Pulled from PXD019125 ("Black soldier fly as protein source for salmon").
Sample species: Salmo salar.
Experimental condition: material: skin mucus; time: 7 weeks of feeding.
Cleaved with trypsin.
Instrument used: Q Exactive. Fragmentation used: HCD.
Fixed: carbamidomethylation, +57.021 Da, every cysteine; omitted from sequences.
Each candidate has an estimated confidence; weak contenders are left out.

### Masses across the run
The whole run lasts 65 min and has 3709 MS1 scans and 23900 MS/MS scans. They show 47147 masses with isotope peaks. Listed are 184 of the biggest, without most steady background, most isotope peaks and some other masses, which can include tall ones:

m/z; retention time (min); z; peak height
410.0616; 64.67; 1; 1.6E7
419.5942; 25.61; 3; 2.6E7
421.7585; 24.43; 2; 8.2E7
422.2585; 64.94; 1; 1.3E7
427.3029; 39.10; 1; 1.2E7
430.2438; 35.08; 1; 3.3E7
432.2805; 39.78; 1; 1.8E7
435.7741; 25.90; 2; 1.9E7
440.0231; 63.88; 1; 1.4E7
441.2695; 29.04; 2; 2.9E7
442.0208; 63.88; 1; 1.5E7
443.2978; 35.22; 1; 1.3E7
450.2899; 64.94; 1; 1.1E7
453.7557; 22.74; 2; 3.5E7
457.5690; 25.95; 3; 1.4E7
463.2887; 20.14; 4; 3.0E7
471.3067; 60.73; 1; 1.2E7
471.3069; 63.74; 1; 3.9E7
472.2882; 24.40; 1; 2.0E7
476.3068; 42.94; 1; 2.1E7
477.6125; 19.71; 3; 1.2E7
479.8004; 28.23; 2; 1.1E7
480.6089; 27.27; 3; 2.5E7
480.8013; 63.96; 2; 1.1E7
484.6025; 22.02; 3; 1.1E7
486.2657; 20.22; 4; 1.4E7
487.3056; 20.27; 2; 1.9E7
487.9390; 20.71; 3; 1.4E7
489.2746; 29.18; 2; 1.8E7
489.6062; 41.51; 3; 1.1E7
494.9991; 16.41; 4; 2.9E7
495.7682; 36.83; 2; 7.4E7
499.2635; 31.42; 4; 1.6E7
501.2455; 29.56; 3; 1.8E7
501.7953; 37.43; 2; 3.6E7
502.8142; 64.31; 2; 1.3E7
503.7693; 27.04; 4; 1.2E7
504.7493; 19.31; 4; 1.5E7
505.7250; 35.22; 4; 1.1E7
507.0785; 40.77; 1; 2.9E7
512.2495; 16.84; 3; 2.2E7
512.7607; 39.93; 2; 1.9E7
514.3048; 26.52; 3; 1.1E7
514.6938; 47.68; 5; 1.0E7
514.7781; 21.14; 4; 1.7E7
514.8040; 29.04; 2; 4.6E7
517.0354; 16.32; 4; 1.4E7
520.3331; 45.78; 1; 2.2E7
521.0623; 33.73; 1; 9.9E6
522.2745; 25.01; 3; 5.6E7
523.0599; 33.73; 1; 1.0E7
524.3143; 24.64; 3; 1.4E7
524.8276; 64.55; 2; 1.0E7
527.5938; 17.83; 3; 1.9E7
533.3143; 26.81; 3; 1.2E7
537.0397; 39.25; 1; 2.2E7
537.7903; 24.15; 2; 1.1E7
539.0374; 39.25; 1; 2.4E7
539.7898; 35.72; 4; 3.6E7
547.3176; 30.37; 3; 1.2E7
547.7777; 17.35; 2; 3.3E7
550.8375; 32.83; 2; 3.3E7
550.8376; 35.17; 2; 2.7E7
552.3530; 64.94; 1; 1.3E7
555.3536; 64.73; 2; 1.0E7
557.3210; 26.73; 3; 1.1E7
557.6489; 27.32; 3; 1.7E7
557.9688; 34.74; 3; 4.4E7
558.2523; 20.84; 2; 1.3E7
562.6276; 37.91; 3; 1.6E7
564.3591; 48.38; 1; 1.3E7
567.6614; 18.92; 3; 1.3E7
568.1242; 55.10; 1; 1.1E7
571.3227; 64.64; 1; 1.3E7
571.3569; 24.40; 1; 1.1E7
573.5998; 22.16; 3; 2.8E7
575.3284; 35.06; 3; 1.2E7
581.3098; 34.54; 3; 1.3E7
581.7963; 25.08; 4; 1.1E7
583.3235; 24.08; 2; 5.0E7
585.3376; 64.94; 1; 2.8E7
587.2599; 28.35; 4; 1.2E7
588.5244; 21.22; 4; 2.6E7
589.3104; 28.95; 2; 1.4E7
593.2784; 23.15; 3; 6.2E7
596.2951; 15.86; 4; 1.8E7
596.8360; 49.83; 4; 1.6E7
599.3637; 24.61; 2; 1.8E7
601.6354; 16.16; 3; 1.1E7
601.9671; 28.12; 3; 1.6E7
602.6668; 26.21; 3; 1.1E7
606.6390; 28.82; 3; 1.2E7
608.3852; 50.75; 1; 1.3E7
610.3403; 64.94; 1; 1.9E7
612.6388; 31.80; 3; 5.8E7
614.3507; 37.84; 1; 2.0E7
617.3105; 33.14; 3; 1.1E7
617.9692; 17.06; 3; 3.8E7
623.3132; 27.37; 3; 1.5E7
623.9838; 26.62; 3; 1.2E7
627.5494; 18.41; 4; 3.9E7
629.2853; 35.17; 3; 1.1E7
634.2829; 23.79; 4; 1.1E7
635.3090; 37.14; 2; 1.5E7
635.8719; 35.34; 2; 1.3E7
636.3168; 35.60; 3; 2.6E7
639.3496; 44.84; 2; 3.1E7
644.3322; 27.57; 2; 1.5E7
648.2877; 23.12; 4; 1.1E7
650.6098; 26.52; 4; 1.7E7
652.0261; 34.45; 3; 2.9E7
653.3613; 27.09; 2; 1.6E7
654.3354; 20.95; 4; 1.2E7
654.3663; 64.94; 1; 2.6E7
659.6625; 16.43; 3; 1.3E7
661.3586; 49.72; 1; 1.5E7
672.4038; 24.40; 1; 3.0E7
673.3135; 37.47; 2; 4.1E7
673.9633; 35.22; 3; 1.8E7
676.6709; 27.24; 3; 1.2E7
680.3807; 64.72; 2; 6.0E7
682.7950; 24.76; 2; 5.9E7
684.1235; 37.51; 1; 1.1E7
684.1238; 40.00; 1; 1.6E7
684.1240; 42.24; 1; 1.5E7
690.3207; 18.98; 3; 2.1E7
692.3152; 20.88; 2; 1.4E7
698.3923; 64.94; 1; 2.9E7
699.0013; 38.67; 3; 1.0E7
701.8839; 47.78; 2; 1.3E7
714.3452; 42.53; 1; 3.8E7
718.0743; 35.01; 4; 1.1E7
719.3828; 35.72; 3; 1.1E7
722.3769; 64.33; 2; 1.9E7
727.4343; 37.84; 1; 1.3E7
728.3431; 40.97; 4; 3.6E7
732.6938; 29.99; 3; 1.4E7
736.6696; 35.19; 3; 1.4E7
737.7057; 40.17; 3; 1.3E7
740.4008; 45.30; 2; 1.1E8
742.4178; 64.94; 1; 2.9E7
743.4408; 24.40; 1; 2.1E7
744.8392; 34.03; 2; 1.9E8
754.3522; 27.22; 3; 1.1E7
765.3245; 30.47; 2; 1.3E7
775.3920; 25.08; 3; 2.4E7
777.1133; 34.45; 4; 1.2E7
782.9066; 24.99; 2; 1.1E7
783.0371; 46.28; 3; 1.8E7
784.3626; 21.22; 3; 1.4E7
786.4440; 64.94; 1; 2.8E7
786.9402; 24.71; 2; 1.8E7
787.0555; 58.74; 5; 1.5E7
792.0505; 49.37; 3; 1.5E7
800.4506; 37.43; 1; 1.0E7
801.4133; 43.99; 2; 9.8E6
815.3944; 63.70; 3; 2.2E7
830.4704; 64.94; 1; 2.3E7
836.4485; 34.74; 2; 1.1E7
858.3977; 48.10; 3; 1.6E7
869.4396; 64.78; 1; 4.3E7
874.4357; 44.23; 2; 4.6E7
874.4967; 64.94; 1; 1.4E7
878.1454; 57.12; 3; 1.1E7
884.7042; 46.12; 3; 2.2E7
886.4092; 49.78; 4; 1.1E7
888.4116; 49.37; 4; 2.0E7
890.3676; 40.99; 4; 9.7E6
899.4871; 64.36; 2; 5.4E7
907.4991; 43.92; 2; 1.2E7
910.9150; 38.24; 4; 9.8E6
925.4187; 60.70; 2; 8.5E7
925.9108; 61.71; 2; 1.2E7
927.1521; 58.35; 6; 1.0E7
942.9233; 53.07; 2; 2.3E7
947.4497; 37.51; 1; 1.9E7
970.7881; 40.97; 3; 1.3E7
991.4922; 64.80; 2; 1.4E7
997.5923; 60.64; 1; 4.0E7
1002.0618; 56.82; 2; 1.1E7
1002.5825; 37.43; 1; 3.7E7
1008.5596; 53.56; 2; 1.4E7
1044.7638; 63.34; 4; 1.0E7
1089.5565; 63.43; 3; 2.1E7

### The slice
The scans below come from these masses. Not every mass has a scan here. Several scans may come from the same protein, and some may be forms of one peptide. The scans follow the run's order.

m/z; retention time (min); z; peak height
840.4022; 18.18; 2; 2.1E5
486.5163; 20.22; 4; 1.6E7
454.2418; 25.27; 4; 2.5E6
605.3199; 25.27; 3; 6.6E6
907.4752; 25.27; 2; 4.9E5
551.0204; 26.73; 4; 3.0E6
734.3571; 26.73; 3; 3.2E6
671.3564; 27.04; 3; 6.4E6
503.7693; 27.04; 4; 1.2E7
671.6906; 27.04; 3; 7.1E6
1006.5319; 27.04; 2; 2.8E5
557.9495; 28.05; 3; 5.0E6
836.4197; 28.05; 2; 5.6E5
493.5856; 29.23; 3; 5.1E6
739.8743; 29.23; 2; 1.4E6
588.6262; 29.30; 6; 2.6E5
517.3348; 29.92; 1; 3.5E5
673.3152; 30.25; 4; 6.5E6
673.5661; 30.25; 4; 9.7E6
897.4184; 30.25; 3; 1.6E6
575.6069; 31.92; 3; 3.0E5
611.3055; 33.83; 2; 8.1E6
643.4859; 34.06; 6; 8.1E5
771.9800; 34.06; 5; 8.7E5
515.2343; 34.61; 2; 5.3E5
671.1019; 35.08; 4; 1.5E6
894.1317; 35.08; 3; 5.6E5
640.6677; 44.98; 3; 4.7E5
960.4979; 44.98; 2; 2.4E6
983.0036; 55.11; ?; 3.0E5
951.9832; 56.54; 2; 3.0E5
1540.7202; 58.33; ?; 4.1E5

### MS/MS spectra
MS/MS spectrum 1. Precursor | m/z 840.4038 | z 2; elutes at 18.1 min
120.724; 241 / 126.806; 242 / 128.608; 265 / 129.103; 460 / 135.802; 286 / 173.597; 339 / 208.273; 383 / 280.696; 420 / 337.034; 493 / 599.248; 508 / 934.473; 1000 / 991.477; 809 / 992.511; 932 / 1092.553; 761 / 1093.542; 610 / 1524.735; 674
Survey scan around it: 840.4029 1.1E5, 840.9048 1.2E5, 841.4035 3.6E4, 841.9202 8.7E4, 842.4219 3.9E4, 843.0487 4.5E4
ID: DKDQTTGPGQAYSVGR (uncertain, 60%); or anything else (uncertain, 40%)
Peak assignments:
  934.473 y(9)+
  991.477 y(10)+
  1092.553 y(11)+

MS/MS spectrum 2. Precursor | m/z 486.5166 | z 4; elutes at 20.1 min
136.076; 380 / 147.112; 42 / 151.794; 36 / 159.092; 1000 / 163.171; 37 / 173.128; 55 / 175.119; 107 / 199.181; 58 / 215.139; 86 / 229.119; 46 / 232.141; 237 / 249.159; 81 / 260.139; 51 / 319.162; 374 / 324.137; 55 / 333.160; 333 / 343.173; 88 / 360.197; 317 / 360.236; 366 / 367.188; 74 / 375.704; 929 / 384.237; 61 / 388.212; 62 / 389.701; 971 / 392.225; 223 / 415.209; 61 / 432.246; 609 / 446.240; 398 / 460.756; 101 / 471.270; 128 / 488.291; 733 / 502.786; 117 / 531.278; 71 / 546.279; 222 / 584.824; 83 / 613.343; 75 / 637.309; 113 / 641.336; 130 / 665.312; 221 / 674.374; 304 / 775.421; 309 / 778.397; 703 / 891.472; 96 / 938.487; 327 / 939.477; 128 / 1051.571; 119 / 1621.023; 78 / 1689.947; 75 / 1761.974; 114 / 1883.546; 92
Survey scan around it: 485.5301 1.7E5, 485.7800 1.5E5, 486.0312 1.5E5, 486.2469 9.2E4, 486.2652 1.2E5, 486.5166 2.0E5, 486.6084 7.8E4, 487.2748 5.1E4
ID: LGGREQHIIYTWQGRK isolated at M+1 (secure, 99%)
Peak assignments:
  147.112 y(1)+
  360.236 y(3)+
  488.291 y(4)+
  674.374 y(5)+
  775.421 y(6)+
  388.212 y(6)++
  938.487 y(7)+
  1051.571 y(8)+
  384.237 b(4)+
  641.336 b(6)+
  778.397 b(7)+
  389.701 b(7)++
  260.139 b(7)+++
  891.472 b(8)+
  446.240 b(8)++
  502.786 b(9)++
  471.270 y(4)-NH3+
  613.343 a(6)+
  343.173 internal-GRE
  136.076 imm Y
  159.092 imm W

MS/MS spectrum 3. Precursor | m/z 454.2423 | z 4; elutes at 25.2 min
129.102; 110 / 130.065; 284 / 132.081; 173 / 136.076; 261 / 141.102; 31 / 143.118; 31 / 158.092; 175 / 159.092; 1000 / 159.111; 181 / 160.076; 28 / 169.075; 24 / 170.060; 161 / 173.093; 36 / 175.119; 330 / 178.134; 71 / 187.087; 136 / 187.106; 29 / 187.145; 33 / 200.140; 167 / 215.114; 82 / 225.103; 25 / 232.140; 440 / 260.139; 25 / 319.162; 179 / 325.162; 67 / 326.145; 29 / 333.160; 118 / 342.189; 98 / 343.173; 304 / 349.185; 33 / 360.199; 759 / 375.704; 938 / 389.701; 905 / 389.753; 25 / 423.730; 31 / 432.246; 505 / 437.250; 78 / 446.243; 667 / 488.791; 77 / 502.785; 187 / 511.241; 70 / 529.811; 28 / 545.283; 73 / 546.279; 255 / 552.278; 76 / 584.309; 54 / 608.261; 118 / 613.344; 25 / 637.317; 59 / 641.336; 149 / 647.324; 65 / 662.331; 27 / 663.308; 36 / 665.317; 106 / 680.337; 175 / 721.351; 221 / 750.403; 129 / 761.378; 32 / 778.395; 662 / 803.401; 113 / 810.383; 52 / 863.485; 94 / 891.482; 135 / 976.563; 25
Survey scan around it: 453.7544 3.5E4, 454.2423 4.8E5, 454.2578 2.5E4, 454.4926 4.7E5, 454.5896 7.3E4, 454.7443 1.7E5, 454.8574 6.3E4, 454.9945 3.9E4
ID: LGGREQHIIYTWQGR (secure, 99%)
Peak assignments:
  175.119 y(1)+
  232.140 y(2)+
  360.199 y(3)+
  546.279 y(4)+
  647.324 y(5)+
  810.383 y(6)+
  641.336 b(6)+
  778.395 b(7)+
  389.701 b(7)++
  260.139 b(7)+++
  891.482 b(8)+
  446.243 b(8)++
  502.785 b(9)++
  158.092 y(1)-NH3+
  215.114 y(2)-NH3+
  342.189 y(3)-H2O+
  343.173 y(3)-NH3+
  143.118 a(2)+
  200.140 a(3)+
  613.344 a(6)+
  750.403 a(7)+
  863.485 a(8)+
  136.076 imm Y
  159.092 imm W

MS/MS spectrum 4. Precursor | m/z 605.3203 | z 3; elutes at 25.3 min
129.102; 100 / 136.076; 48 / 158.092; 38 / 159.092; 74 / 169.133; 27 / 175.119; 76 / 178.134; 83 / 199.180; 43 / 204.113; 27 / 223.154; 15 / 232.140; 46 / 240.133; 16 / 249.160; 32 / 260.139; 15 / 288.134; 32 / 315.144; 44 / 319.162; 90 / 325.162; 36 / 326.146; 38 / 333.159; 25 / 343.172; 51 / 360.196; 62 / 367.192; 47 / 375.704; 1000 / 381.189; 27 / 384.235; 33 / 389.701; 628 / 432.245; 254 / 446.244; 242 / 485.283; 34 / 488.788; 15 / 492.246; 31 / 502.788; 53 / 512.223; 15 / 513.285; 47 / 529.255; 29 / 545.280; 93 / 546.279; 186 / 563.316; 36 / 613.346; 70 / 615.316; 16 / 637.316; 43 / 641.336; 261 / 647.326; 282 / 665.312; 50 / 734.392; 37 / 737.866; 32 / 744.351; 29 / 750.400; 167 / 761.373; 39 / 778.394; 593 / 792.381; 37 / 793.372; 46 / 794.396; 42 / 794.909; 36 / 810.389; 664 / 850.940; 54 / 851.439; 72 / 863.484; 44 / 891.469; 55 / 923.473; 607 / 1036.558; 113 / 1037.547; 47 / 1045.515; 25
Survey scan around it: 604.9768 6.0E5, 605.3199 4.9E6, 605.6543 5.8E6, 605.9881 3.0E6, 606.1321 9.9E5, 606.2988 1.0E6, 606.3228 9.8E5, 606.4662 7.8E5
The same neutral mass as scan 3, at another charge and at about the same time. Recurring here: scan 3's b(8)++, b(9)++, y(1)+, y(2)+, y(3)+, y(4)+, y(5)+ and y(6)+.
ID: LGGREQHIIYTWQGR (secure, 99%)
Peak assignments:
  175.119 y(1)+
  232.140 y(2)+
  360.196 y(3)+
  546.279 y(4)+
  647.326 y(5)+
  810.389 y(6)+
  923.473 y(7)+
  1036.558 y(8)+
  850.940 y(14)++
  384.235 b(4)+
  641.336 b(6)+
  778.394 b(7)+
  389.701 b(7)++
  446.244 b(8)++
  502.788 b(9)++
  158.092 y(1)-NH3+
  343.172 y(3)-NH3+
  529.255 y(4)-NH3+
  792.381 y(6)-H2O+
  761.373 b(7)-NH3+
  381.189 b(7)-NH3++
  613.346 a(6)+
  750.400 a(7)+
  260.139 internal-TW-CO
  288.134 internal-TW
  315.144 internal-WQ
  136.076 imm Y
  159.092 imm W
  851.439 y(14)++ isotope

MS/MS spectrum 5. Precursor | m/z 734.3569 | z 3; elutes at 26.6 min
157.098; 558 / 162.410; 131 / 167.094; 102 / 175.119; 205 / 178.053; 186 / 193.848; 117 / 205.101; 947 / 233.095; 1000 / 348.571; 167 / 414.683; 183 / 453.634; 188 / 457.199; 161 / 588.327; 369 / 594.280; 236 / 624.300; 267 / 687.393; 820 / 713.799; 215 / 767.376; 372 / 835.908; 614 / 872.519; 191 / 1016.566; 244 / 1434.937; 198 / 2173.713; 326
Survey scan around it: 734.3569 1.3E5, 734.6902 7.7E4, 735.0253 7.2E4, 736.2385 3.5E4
ID: TMVAQHGMVDDGSGKVQVWR (probable, 90%)
Peak assignments:
  175.119 y(1)+
  588.327 y(4)+
  687.393 y(5)+
  872.519 y(7)+
  1016.566 y(9)+
  767.376 y(14)++
  835.908 y(15)++
  233.095 b(2)+
  205.101 a(2)+

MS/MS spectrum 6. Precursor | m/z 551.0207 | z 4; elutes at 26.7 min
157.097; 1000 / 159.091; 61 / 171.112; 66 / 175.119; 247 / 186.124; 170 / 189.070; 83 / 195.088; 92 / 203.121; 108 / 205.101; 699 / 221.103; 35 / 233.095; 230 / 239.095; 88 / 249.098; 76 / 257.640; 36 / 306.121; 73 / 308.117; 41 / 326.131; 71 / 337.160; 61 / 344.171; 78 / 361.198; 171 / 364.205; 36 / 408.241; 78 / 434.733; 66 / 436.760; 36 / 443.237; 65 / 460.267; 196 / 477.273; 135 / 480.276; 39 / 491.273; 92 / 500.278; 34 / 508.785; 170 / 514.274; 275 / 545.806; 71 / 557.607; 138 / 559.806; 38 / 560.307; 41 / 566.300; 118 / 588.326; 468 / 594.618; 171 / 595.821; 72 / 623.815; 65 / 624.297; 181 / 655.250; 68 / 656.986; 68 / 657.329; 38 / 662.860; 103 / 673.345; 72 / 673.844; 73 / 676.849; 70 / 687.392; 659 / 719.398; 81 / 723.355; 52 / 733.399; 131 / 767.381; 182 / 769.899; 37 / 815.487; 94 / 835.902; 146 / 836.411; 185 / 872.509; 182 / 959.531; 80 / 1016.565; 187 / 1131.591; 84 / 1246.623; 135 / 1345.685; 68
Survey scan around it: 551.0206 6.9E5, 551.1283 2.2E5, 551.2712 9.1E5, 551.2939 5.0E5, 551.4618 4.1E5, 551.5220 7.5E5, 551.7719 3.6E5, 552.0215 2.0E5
The same neutral mass as scan 5, at another charge and at about the same time. Shared peaks include scan 5's b(2)+, y(1)+, y(4)+, y(5)+, y(7)+, y(9)+, y(14)++ and y(15)++.
ID: TMVAQHGMVDDGSGKVQVWR (secure, 99%)
Peak assignments:
  175.119 y(1)+
  361.198 y(2)+
  460.267 y(3)+
  588.326 y(4)+
  687.392 y(5)+
  815.487 y(6)+
  872.509 y(7)+
  436.760 y(7)++
  480.276 y(8)++
  1016.565 y(9)+
  508.785 y(9)++
  1131.591 y(10)+
  566.300 y(10)++
  1246.623 y(11)+
  623.815 y(11)++
  1345.685 y(12)+
  673.345 y(12)++
  767.381 y(14)++
  835.902 y(15)++
  557.607 y(15)+++
  233.095 b(2)+
  344.171 y(2)-NH3+
  443.237 y(3)-NH3+
  500.278 y(9)-NH3++
  205.101 a(2)+
  171.112 internal-VA
  186.124 internal-GK
  189.070 internal-GM
  195.088 internal-HG
  337.160 internal-AQH
  159.091 imm W
  673.844 y(12)++ isotope
  836.411 y(15)++ isotope

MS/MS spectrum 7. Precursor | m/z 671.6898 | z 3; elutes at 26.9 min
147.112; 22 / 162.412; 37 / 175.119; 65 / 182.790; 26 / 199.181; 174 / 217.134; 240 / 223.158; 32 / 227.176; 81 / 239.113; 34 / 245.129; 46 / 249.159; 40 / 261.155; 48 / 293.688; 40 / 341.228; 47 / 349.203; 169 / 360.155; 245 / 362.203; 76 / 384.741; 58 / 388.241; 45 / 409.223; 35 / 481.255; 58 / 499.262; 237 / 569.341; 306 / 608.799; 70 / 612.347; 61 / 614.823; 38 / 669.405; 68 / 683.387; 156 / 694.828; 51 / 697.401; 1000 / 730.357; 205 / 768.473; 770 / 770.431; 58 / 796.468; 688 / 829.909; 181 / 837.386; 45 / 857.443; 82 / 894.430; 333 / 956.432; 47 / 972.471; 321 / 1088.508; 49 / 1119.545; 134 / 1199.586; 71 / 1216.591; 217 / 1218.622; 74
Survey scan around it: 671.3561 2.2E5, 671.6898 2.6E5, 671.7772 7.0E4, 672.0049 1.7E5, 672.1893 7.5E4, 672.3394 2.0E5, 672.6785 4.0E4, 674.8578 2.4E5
ID: IARVEQVPFDSSALHTNK isolated at M+1 (secure, 99%)
Peak assignments:
  147.112 y(1)+
  261.155 y(2)+
  362.203 y(3)+
  499.262 y(4)+
  612.347 y(5)+
  683.387 y(6)+
  857.443 y(8)+
  972.471 y(9)+
  1119.545 y(10)+
  1216.591 y(11)+
  608.799 y(11)++
  341.228 b(3)+
  569.341 b(5)+
  697.401 b(6)+
  349.203 b(6)++
  796.468 b(7)+
  481.255 y(4)-H2O+
  1199.586 y(11)-NH3+
  669.405 a(6)+
  768.473 a(7)+
  217.134 internal-PF-CO
  239.113 internal-HT
  245.129 internal-PF
  360.155 internal-PFD

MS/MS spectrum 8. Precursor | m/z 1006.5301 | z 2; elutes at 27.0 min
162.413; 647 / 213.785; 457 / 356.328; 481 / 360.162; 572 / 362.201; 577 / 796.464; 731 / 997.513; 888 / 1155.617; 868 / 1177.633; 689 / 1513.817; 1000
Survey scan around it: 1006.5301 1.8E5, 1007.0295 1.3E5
ID: IARVEQVPFDSSALHTNK (uncertain, 60%); or anything else (uncertain, 40%)
Peak assignments:
  362.201 y(3)+
  796.464 b(7)+
  1155.617 b(10)+
  1513.817 b(14)+
  997.513 precursor-H2O++

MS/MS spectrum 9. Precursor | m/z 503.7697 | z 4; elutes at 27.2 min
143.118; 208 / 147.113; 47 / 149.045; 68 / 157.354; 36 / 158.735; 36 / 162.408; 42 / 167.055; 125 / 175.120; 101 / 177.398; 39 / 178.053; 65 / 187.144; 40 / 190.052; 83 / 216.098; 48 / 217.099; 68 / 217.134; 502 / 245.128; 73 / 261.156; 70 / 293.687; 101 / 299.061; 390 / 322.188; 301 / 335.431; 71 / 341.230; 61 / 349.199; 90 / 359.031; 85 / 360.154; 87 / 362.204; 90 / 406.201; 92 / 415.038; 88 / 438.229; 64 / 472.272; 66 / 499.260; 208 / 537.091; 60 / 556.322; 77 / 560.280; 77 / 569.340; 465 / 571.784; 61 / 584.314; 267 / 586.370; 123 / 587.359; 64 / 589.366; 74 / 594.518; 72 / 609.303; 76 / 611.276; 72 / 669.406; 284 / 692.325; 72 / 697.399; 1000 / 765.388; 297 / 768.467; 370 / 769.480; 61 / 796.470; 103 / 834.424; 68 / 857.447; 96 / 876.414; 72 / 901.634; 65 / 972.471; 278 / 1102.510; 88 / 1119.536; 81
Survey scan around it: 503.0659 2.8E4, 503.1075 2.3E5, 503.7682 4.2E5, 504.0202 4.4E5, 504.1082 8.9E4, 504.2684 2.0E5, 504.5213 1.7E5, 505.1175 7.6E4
ID: IARVEQVPFDSSALHTNK (secure, 99%)
Peak assignments:
  147.113 y(1)+
  261.156 y(2)+
  362.204 y(3)+
  499.260 y(4)+
  857.447 y(8)+
  972.471 y(9)+
  1119.536 y(10)+
  560.280 y(10)++
  406.201 y(11)+++
  341.230 b(3)+
  569.340 b(5)+
  697.399 b(6)+
  349.199 b(6)++
  796.470 b(7)+
  1102.510 y(10)-NH3+
  669.406 a(6)+
  768.467 a(7)+
  322.188 internal-ALH
  360.154 internal-PFD

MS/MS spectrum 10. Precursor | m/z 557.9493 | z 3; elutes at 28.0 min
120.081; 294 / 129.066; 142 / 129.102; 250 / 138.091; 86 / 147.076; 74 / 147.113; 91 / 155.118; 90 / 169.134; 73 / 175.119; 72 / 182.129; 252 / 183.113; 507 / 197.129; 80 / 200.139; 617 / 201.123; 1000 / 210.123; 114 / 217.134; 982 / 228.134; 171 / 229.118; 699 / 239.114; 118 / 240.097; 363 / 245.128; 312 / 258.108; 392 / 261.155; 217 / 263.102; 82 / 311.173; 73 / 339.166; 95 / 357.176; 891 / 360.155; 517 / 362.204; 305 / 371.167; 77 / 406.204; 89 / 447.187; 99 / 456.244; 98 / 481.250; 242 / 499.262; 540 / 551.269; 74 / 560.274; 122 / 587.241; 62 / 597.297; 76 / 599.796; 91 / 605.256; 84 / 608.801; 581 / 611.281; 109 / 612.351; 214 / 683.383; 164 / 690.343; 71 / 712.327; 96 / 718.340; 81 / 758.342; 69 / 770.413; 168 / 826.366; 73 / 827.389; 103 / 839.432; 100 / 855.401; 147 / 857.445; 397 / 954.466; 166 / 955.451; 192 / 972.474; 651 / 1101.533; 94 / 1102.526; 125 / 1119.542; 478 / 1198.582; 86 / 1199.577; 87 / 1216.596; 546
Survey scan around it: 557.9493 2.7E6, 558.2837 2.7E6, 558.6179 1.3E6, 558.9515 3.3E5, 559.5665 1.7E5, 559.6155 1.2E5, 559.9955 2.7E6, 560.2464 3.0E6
Against scan 9, the neutral mass is about 340.22 Da lighter. Shared peaks include scan 9's y(1)+, y(2)+, y(3)+, y(4)+, y(8)+, y(9)+, y(10)+ and y(10)++. Shifted by that mass: that scan's b(5)+ to 229.118 (b(2)+ here), b(6)+ to 357.176 (b(3)+ here), b(7)+ to 456.244 (b(4)+ here).
ID: VEQVPFDSSALHTNK (secure, 99%)
Peak assignments:
  147.113 y(1)+
  261.155 y(2)+
  362.204 y(3)+
  499.262 y(4)+
  612.351 y(5)+
  683.383 y(6)+
  770.413 y(7)+
  857.445 y(8)+
  972.474 y(9)+
  1119.542 y(10)+
  560.274 y(10)++
  1216.596 y(11)+
  608.801 y(11)++
  229.118 b(2)+
  357.176 b(3)+
  456.244 b(4)+
  129.102 y(1)-H2O+
  481.250 y(4)-H2O+
  839.432 y(8)-H2O+
  954.466 y(9)-H2O+
  955.451 y(9)-NH3+
  1101.533 y(10)-H2O+
  1102.526 y(10)-NH3+
  551.269 y(10)-H2O++
  1198.582 y(11)-H2O+
  1199.577 y(11)-NH3+
  599.796 y(11)-H2O++
  339.166 b(3)-H2O+
  201.123 a(2)+
  169.134 internal-VP-CO
  197.129 internal-VP
  200.139 internal-QV-CO
  217.134 internal-PF-CO
  228.134 internal-QV
  239.114 internal-HT
  240.097 internal-EQ-H2O
  245.128 internal-PF
  258.108 internal-EQ
  263.102 internal-FD
  360.155 internal-PFD
  447.187 internal-PFDS
  605.256 internal-PFDSSA
  120.081 imm F

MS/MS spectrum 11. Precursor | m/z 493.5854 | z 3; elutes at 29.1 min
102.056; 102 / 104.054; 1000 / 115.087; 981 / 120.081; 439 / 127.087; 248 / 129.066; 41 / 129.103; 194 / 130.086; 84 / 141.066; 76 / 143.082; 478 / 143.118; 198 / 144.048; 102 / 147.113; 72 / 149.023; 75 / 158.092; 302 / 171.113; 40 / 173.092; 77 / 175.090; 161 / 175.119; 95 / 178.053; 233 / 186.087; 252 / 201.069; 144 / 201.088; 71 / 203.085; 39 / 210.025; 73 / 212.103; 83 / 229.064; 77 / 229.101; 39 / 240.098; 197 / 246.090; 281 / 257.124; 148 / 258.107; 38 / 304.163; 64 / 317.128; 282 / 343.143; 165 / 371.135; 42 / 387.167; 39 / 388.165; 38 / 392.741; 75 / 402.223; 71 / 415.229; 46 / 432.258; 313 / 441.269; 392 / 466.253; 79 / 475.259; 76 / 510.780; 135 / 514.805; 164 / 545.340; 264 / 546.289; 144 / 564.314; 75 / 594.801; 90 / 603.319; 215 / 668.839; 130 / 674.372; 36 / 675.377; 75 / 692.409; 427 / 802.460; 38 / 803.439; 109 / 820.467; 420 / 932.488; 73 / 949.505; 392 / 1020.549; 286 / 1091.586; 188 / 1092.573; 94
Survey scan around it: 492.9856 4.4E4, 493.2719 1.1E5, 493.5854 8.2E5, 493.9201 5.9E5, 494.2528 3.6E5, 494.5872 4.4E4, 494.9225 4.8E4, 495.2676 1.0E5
ID: AAMNAAEQFIREK (secure, 99%)
Peak assignments:
  147.113 y(1)+
  432.258 y(3)+
  545.340 y(4)+
  692.409 y(5)+
  820.467 y(6)+
  949.505 y(7)+
  475.259 y(7)++
  1020.549 y(8)+
  510.780 y(8)++
  1091.586 y(9)+
  603.319 y(10)++
  668.839 y(11)++
  143.082 b(2)+
  388.165 b(4)+
  129.103 y(1)-H2O+
  130.086 y(1)-NH3+
  415.229 y(3)-NH3+
  675.377 y(5)-NH3+
  802.460 y(6)-H2O+
  803.439 y(6)-NH3+
  402.223 y(6)-NH3++
  932.488 y(7)-NH3+
  466.253 y(7)-H2O++
  594.801 y(10)-NH3++
  371.135 b(4)-NH3+
  115.087 a(2)+
  158.092 internal-NA-CO
  173.092 internal-AE-CO
  175.090 internal-AM-CO
  186.087 internal-NA
  201.088 internal-AE
  203.085 internal-AM
  240.098 internal-EQ-H2O
  246.090 internal-MN
  257.124 internal-NAA
  258.107 internal-EQ
  317.128 internal-AMN
  102.056 imm E
  104.054 imm M
  120.081 imm F

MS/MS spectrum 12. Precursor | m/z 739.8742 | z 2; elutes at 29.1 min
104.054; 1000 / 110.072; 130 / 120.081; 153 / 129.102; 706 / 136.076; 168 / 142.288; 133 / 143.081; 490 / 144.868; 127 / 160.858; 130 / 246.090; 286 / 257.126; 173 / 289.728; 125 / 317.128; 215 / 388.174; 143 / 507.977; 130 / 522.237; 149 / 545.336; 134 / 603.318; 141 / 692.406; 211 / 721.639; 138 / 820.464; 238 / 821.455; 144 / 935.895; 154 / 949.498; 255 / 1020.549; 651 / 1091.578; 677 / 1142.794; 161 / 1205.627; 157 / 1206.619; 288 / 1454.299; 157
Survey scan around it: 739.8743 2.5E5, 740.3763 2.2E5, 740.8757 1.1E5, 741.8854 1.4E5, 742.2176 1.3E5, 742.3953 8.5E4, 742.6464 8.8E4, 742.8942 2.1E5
Same neutral mass as scan 11, in a different charge state and at about the same time. Shared peaks include that scan's b(2)+, y(4)+, y(5)+, y(6)+, y(7)+, y(8)+, y(9)+ and y(10)++.
ID: AAMNAAEQFIREK (secure, 99%)
Peak assignments:
  545.336 y(4)+
  692.406 y(5)+
  820.464 y(6)+
  949.498 y(7)+
  1020.549 y(8)+
  1091.578 y(9)+
  1205.627 y(10)+
  603.318 y(10)++
  143.081 b(2)+
  129.102 y(1)-H2O+
  246.090 internal-MN
  317.128 internal-AMN
  104.054 imm M
  120.081 imm F

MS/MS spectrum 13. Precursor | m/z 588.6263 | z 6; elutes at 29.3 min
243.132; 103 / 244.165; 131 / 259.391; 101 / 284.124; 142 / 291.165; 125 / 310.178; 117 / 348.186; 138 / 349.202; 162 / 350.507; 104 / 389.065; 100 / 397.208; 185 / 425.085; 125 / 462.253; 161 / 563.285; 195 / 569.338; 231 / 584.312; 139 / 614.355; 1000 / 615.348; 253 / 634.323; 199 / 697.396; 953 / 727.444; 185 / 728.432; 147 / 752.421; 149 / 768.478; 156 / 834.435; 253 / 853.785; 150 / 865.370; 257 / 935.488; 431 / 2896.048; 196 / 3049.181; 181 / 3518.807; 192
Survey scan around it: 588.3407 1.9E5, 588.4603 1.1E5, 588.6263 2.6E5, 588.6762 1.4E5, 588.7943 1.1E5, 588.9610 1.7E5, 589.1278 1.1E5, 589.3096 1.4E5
ID: IARVEQVPFDSSALHTNKTMVAQHGMVDDGSGK isolated at M+1 (uncertain, 60%); or anything else (uncertain, 40%)
Peak assignments:
  291.165 y(3)+
  348.186 y(4)+
  865.370 y(9)+
  569.338 b(5)+
  697.396 b(6)+
  349.202 b(6)++

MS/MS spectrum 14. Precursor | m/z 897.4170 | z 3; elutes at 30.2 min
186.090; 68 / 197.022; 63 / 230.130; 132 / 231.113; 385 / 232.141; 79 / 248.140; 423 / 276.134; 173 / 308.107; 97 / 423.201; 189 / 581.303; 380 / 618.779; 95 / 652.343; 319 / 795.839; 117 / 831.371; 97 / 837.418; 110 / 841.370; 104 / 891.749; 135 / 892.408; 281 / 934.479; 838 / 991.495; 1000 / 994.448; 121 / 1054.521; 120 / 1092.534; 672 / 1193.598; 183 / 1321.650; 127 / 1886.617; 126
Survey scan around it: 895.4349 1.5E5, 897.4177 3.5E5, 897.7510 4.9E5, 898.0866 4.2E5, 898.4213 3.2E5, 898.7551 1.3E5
ID: QFFCNWKDKDQTTGPGQAYSVGR (secure, 99%)
Peak assignments:
  232.141 y(2)+
  581.303 y(5)+
  652.343 y(6)+
  837.418 y(8)+
  934.479 y(9)+
  991.495 y(10)+
  1092.534 y(11)+
  1193.598 y(12)+
  1321.650 y(13)+
  1054.521 y(19)++
  276.134 b(2)+
  423.201 b(3)+
  618.779 b(9)-H2O++
  841.370 b(13)-H2O++
  248.140 a(2)+
  891.749 precursor-NH3+++
  308.107 internal-FC

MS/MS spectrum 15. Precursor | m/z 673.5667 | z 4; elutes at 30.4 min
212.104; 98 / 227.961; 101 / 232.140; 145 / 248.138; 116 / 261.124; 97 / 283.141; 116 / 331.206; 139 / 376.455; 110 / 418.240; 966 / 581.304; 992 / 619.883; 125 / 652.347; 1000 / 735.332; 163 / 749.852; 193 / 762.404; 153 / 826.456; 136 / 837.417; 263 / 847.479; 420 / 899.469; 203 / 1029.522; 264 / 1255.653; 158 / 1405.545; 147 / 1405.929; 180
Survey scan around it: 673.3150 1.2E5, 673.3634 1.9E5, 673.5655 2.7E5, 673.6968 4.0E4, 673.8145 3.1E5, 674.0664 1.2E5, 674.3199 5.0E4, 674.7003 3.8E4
ID: QFFCNWKDKDQTTGPGQAYSVGR isolated at M+1 (probable, 90%)
Peak assignments:
  232.140 y(2)+
  331.206 y(3)+
  418.240 y(4)+
  581.304 y(5)+
  652.347 y(6)+
  837.417 y(8)+
  248.138 a(2)+
  212.104 internal-GPG
  283.141 internal-PGQ

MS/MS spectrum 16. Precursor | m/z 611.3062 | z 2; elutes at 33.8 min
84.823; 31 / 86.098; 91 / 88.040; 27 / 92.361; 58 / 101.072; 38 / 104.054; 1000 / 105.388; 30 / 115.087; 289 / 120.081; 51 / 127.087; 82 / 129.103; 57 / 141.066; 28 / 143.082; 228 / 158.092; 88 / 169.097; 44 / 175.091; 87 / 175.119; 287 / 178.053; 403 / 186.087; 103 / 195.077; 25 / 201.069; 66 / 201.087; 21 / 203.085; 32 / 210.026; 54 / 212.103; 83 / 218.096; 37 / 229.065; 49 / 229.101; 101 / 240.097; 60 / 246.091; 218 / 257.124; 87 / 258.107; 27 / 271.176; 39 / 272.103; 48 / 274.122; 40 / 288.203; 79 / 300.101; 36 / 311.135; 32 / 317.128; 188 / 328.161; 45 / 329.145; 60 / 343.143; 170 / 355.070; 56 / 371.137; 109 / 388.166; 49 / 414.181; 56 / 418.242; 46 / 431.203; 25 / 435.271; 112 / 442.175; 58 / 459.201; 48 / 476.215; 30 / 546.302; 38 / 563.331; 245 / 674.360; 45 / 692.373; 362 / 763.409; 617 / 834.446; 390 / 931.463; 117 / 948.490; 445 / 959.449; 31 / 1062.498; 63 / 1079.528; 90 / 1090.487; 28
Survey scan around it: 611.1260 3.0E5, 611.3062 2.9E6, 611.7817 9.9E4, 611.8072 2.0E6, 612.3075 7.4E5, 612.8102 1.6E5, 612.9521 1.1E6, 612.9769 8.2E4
Compared with scan 12, the neutral mass is about 257.14 Da lighter. Shared peaks include that scan's b(2)+. Moved by the same mass: that scan's y(4)+ to 288.203 (y(2)+ here), y(5)+ to 435.271 (y(3)+ here), y(6)+ to 563.331 (y(4)+ here), y(7)+ to 692.373 (y(5)+ here), y(8)+ to 763.409 (y(6)+ here).
ID: AAMNAAEQFIR (secure, 99%)
Peak assignments:
  175.119 y(1)+
  288.203 y(2)+
  435.271 y(3)+
  563.331 y(4)+
  692.373 y(5)+
  763.409 y(6)+
  834.446 y(7)+
  948.490 y(8)+
  1079.528 y(9)+
  143.082 b(2)+
  274.122 b(3)+
  388.166 b(4)+
  459.201 b(5)+
  158.092 y(1)-NH3+
  271.176 y(2)-NH3+
  418.242 y(3)-NH3+
  546.302 y(4)-NH3+
  674.360 y(5)-H2O+
  931.463 y(8)-NH3+
  1062.498 y(9)-NH3+
  371.137 b(4)-NH3+
  442.175 b(5)-NH3+
  115.087 a(2)+
  175.091 internal-AM-CO
  186.087 internal-NA
  201.087 internal-AE
  203.085 internal-AM
  218.096 internal-MN-CO
  240.097 internal-EQ-H2O
  246.091 internal-MN
  257.124 internal-NAA
  258.107 internal-EQ
  311.135 internal-AEQ-H2O
  317.128 internal-AMN
  329.145 internal-AEQ
  476.215 internal-AEQF
  86.098 imm L/I
  101.072 imm Q
  104.054 imm M
  120.081 imm F

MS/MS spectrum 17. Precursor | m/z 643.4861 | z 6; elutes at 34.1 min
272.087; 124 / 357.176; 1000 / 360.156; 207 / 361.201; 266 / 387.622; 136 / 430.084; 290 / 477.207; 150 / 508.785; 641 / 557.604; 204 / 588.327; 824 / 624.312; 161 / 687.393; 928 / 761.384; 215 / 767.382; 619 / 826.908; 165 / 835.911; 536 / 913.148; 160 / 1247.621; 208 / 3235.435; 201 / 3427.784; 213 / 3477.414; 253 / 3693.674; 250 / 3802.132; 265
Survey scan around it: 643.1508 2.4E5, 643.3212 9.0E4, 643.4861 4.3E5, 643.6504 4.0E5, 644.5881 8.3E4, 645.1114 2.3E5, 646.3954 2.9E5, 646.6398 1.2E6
ID: VEQVPFDSSALHTNKTMVAQHGMVDDGSGKVQVWR isolated at M+2 (uncertain, 60%); or anything else (uncertain, 40%)
Peak assignments:
  361.201 y(2)+
  588.327 y(4)+
  687.393 y(5)+
  508.785 y(9)++
  767.382 y(14)++
  835.911 y(15)++
  557.604 y(15)+++
  357.176 b(3)+
  826.908 y(15)-H2O++
  360.156 internal-PFD

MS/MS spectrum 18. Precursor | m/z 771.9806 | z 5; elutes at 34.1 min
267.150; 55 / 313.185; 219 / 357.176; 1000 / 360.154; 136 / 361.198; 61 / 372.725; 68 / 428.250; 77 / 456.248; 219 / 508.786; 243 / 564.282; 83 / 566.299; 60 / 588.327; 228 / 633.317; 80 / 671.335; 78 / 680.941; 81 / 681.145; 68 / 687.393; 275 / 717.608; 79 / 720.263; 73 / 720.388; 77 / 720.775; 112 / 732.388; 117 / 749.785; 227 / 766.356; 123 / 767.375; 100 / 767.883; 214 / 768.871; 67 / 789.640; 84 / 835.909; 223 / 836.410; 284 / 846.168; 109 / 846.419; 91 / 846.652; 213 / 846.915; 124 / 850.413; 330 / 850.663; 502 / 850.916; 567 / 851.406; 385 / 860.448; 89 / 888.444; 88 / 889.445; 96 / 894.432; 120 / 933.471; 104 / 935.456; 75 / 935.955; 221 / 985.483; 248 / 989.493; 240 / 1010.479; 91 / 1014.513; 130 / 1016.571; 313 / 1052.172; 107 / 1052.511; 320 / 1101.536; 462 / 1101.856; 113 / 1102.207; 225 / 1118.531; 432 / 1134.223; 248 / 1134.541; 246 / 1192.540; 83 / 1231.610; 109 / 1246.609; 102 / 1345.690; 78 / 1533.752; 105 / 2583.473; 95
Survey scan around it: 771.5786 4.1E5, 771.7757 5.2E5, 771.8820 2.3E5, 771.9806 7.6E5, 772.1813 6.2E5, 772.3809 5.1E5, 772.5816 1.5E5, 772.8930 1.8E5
ID: VEQVPFDSSALHTNKTMVAQ(deam)HGMVDDGSGKVQVWR isolated at M+1 (uncertain, 55%); or VEQVPFDSSALHTNKTMVAQHGMVDDGSGKVQVWR isolated at M+2 (outside chance, 30%); or anything else (outside chance, 15%)
A deamidated peptide is hard to tell from a heavier isotope of the unmodified one.
Peak assignments, taking the likeliest candidate:
  361.198 y(2)+
  588.327 y(4)+
  687.393 y(5)+
  1016.571 y(9)+
  508.786 y(9)++
  566.299 y(10)++
  1246.609 y(11)+
  1345.690 y(12)+
  1533.752 y(14)+
  767.375 y(14)++
  835.909 y(15)++
  935.955 y(17)++
  985.483 y(18)++
  1101.536 y(20)++
  1052.511 y(29)+++
  357.176 b(3)+
  456.248 b(4)+
  428.250 y(7)-NH3++
  360.154 internal-PFD
  767.883 y(14)++ isotope
  836.410 y(15)++ isotope

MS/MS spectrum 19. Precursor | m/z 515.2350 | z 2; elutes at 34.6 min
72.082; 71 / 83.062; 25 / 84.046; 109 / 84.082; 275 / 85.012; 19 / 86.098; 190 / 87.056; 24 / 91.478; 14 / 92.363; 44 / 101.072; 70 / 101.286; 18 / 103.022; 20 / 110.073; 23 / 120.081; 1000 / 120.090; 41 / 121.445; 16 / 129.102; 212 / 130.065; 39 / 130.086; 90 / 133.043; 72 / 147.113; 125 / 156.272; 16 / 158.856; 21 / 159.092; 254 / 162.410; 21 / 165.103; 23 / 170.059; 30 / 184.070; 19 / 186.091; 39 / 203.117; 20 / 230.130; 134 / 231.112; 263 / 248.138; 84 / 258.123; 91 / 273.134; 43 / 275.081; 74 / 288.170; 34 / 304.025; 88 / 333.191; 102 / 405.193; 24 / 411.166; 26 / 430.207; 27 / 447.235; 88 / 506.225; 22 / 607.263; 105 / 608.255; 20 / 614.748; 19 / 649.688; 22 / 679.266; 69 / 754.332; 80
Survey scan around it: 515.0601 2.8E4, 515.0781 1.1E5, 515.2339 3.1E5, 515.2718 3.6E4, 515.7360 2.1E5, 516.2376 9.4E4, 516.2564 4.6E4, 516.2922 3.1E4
ID: QFFCNWK (probable, 95%)
Peak assignments:
  147.113 y(1)+
  333.191 y(2)+
  447.235 y(3)+
  607.263 y(4)+
  754.332 y(5)+
  129.102 y(1)-H2O+
  130.086 y(1)-NH3+
  430.207 y(3)-NH3+
  258.123 b(2)-H2O+
  405.193 b(3)-H2O+
  679.266 b(5)-H2O+
  101.072 a(1)+
  248.138 a(2)+
  506.225 precursor-H2O++
  275.081 internal-CN
  84.046 imm Q-NH3
  84.082 imm K-NH3
  87.056 imm N
  120.081 imm F
  133.043 imm C(cam)
  159.092 imm W

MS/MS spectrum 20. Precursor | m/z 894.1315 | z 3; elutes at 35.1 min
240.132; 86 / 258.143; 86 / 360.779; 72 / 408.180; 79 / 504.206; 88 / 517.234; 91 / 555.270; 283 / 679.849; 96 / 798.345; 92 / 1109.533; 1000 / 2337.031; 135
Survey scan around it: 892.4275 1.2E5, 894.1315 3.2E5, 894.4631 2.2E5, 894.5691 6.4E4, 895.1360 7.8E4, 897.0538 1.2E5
ID: EKNYPKQTQIQVLPCGGETTLFK isolated at M+1 (uncertain, 60%); or anything else (uncertain, 40%)
Peak assignments:
  1109.533 y(10)+
  555.270 y(10)++
  258.143 b(2)+
  679.849 b(11)++
  240.132 b(2)-H2O+
  517.234 b(4)-H2O+

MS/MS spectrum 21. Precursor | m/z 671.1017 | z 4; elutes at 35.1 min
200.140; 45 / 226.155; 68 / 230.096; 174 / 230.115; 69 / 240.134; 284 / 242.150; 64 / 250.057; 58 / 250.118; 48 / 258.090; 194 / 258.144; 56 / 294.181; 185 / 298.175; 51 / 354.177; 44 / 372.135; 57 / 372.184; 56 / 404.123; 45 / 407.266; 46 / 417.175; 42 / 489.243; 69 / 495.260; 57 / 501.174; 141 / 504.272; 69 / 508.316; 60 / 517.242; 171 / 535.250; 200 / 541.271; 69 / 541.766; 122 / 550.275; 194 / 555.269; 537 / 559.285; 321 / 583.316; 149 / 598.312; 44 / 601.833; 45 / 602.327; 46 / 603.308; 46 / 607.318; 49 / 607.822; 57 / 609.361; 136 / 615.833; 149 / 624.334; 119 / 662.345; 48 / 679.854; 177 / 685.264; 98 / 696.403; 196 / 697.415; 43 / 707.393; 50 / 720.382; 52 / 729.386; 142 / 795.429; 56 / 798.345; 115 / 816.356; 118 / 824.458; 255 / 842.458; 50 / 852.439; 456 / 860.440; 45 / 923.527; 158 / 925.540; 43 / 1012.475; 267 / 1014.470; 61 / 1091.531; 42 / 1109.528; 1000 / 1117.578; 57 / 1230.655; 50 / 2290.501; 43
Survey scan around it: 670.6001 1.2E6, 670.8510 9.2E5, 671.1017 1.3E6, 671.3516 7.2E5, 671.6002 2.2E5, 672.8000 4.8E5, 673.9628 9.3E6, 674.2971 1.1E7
ID: EKNYPKQTQIQVLPCGGETTLFK isolated at M+2 (secure, 99%)
Peak assignments:
  294.181 y(2)+
  407.266 y(3)+
  508.316 y(4)+
  609.361 y(5)+
  795.429 y(7)+
  852.439 y(8)+
  1012.475 y(9)+
  1109.528 y(10)+
  555.269 y(10)++
  258.144 b(2)+
  372.184 b(3)+
  535.250 b(4)+
  495.260 b(8)++
  1117.578 b(9)+
  559.285 b(9)++
  1230.655 b(10)+
  615.833 b(10)++
  679.854 b(11)++
  729.386 b(12)++
  720.382 y(6)-H2O+
  1091.531 y(10)-H2O+
  603.308 y(11)-NH3++
  240.134 b(2)-H2O+
  354.177 b(3)-H2O+
  517.242 b(4)-H2O+
  550.275 b(9)-H2O++
  607.318 b(10)-NH3++
  226.155 internal-PK
  230.096 internal-PC-CO
  230.115 internal-QT
  242.150 internal-QI
  258.090 internal-PC
  372.135 internal-PCGG
  404.123 internal-CGGE
  501.174 internal-PCGGE
  583.316 internal-PKQTQ
  696.403 internal-PKQTQI
  607.822 b(10)-NH3++ isotope

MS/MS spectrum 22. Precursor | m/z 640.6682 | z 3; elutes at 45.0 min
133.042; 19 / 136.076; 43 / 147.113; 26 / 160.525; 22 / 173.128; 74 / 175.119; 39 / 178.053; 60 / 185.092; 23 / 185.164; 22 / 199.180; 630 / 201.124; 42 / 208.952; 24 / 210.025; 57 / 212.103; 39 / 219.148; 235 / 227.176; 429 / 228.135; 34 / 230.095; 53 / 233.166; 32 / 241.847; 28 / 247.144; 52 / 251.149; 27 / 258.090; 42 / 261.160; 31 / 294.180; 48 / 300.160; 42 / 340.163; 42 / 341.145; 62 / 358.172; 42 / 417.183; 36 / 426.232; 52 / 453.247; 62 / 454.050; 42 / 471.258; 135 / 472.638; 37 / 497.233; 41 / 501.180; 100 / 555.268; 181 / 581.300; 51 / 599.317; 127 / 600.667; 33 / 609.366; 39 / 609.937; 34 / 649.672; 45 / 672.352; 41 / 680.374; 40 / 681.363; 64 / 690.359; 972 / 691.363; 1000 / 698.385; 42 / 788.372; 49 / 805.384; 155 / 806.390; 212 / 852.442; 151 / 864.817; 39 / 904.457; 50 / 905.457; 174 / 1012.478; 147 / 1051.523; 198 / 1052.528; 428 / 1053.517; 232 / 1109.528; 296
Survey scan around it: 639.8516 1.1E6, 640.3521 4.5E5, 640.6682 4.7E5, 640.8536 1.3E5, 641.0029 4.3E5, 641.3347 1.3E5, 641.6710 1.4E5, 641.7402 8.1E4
ID: QTQIQVLPCGGETTLFK (secure, 99%)
Peak assignments:
  147.113 y(1)+
  294.180 y(2)+
  609.366 y(5)+
  852.442 y(8)+
  1012.478 y(9)+
  1109.528 y(10)+
  555.268 y(10)++
  358.172 b(3)+
  471.258 b(4)+
  599.317 b(5)+
  698.385 b(6)+
  212.103 b(2)-H2O+
  340.163 b(3)-H2O+
  341.145 b(3)-NH3+
  453.247 b(4)-H2O+
  581.300 b(5)-H2O+
  680.374 b(6)-H2O+
  681.363 b(6)-NH3+
  1051.523 b(9)-NH3+
  501.180 internal-PCGGE
  133.042 imm C(cam)

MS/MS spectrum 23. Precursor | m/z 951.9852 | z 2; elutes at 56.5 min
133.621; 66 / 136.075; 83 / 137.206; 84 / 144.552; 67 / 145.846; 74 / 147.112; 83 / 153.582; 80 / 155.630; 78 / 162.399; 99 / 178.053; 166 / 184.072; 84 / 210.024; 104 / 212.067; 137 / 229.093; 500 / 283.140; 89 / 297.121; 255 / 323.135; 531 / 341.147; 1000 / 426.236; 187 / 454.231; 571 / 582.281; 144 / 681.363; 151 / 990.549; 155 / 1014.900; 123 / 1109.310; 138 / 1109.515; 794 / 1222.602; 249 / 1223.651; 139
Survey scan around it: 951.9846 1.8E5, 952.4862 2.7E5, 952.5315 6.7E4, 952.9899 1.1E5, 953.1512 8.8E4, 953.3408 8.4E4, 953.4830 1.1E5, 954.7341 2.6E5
Relative to scan 22, this peptide measures about 17.03 Da lighter. Recurring here: that scan's y(1)+ and y(10)+. Moved by the same mass: scan 22's b(3)+ to 341.147, b(4)+ to 454.231, b(5)+ to 582.281, b(6)+ to 681.363.
ID: (pyro)-QTQIQVLPCGGETTLFK (probable, 90%)
Peak assignments:
  147.112 y(1)+
  1109.515 y(10)+
  1222.602 y(11)+
  341.147 b(3)+
  454.231 b(4)+
  582.281 b(5)+
  681.363 b(6)+
  323.135 b(3)-H2O+

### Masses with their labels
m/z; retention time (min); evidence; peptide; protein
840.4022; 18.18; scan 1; DKDQTTGPGQAYSVGR (uncertain); Gelsolin (A0A1S3PAL0), if the peptide is right
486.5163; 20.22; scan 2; LGGREQHIIYTWQGRK isolated at M+1; Gelsolin (A0A1S3PAL0)
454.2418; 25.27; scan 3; LGGREQHIIYTWQGR; Gelsolin (A0A1S3PAL0)
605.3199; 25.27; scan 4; LGGREQHIIYTWQGR; Gelsolin (A0A1S3PAL0)
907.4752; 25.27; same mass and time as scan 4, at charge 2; LGGREQHIIYTWQGR; Gelsolin (A0A1S3PAL0)
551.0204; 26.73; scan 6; TMVAQHGMVDDGSGKVQVWR; Gelsolin (A0A1S3PAL0)
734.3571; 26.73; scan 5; TMVAQHGMVDDGSGKVQVWR; Gelsolin (A0A1S3PAL0)
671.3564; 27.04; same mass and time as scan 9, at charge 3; IARVEQVPFDSSALHTNK; Gelsolin (A0A1S3PAL0)
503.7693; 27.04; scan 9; IARVEQVPFDSSALHTNK; Gelsolin (A0A1S3PAL0)
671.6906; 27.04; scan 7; IARVEQVPFDSSALHTNK isolated at M+1; Gelsolin (A0A1S3PAL0)
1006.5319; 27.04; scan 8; IARVEQVPFDSSALHTNK (uncertain); Gelsolin (A0A1S3PAL0), if the peptide is right
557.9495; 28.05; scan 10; VEQVPFDSSALHTNK; Gelsolin (A0A1S3PAL0)
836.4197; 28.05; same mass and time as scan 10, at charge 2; VEQVPFDSSALHTNK; Gelsolin (A0A1S3PAL0)
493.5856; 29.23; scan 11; AAMNAAEQFIREK; Gelsolin (A0A1S3PAL0)
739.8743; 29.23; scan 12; AAMNAAEQFIREK; Gelsolin (A0A1S3PAL0)
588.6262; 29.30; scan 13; IARVEQVPFDSSALHTNKTMVAQHGMVDDGSGK isolated at M+1 (uncertain); Gelsolin (A0A1S3PAL0), if the peptide is right
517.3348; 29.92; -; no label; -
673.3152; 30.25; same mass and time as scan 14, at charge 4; QFFCNWKDKDQTTGPGQAYSVGR; Gelsolin (A0A1S3PAL0)
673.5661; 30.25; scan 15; QFFCNWKDKDQTTGPGQAYSVGR isolated at M+1; Gelsolin (A0A1S3PAL0)
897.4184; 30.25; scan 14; QFFCNWKDKDQTTGPGQAYSVGR; Gelsolin (A0A1S3PAL0)
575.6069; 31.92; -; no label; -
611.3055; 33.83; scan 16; AAMNAAEQFIR; Gelsolin (A0A1S3PAL0)
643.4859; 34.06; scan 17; VEQVPFDSSALHTNKTMVAQHGMVDDGSGKVQVWR isolated at M+2 (uncertain); Gelsolin (A0A1S3PAL0), if the peptide is right
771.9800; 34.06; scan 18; VEQVPFDSSALHTNKTMVAQ(deam)HGMVDDGSGKVQVWR isolated at M+1 (uncertain); Gelsolin (A0A1S3PAL0)
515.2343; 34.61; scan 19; QFFCNWK; Gelsolin (A0A1S3PAL0)
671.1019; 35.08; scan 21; EKNYPKQTQIQVLPCGGETTLFK isolated at M+2; Gelsolin (A0A1S3PAL0)
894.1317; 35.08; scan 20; EKNYPKQTQIQVLPCGGETTLFK isolated at M+1 (uncertain); Gelsolin (A0A1S3PAL0), if the peptide is right
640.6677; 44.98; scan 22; QTQIQVLPCGGETTLFK; Gelsolin (A0A1S3PAL0)
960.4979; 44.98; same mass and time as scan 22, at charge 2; QTQIQVLPCGGETTLFK; Gelsolin (A0A1S3PAL0)
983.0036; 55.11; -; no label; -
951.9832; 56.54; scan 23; (pyro)-QTQIQVLPCGGETTLFK; Gelsolin (A0A1S3PAL0)
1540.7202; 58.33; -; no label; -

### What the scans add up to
- Scans 2, 3, 4, 5, 6, 7, 9, 10, 11, 12, 14, 15, 16, 18, 19, 21, 22 and 23: 12 peptides of Gelsolin (LOC106584171, A0A1S3PAL0). These scans cover residues 300-394 and 425-440 of its 720 residues. Scans 1, 8, 13, 17 and 20 may belong here too.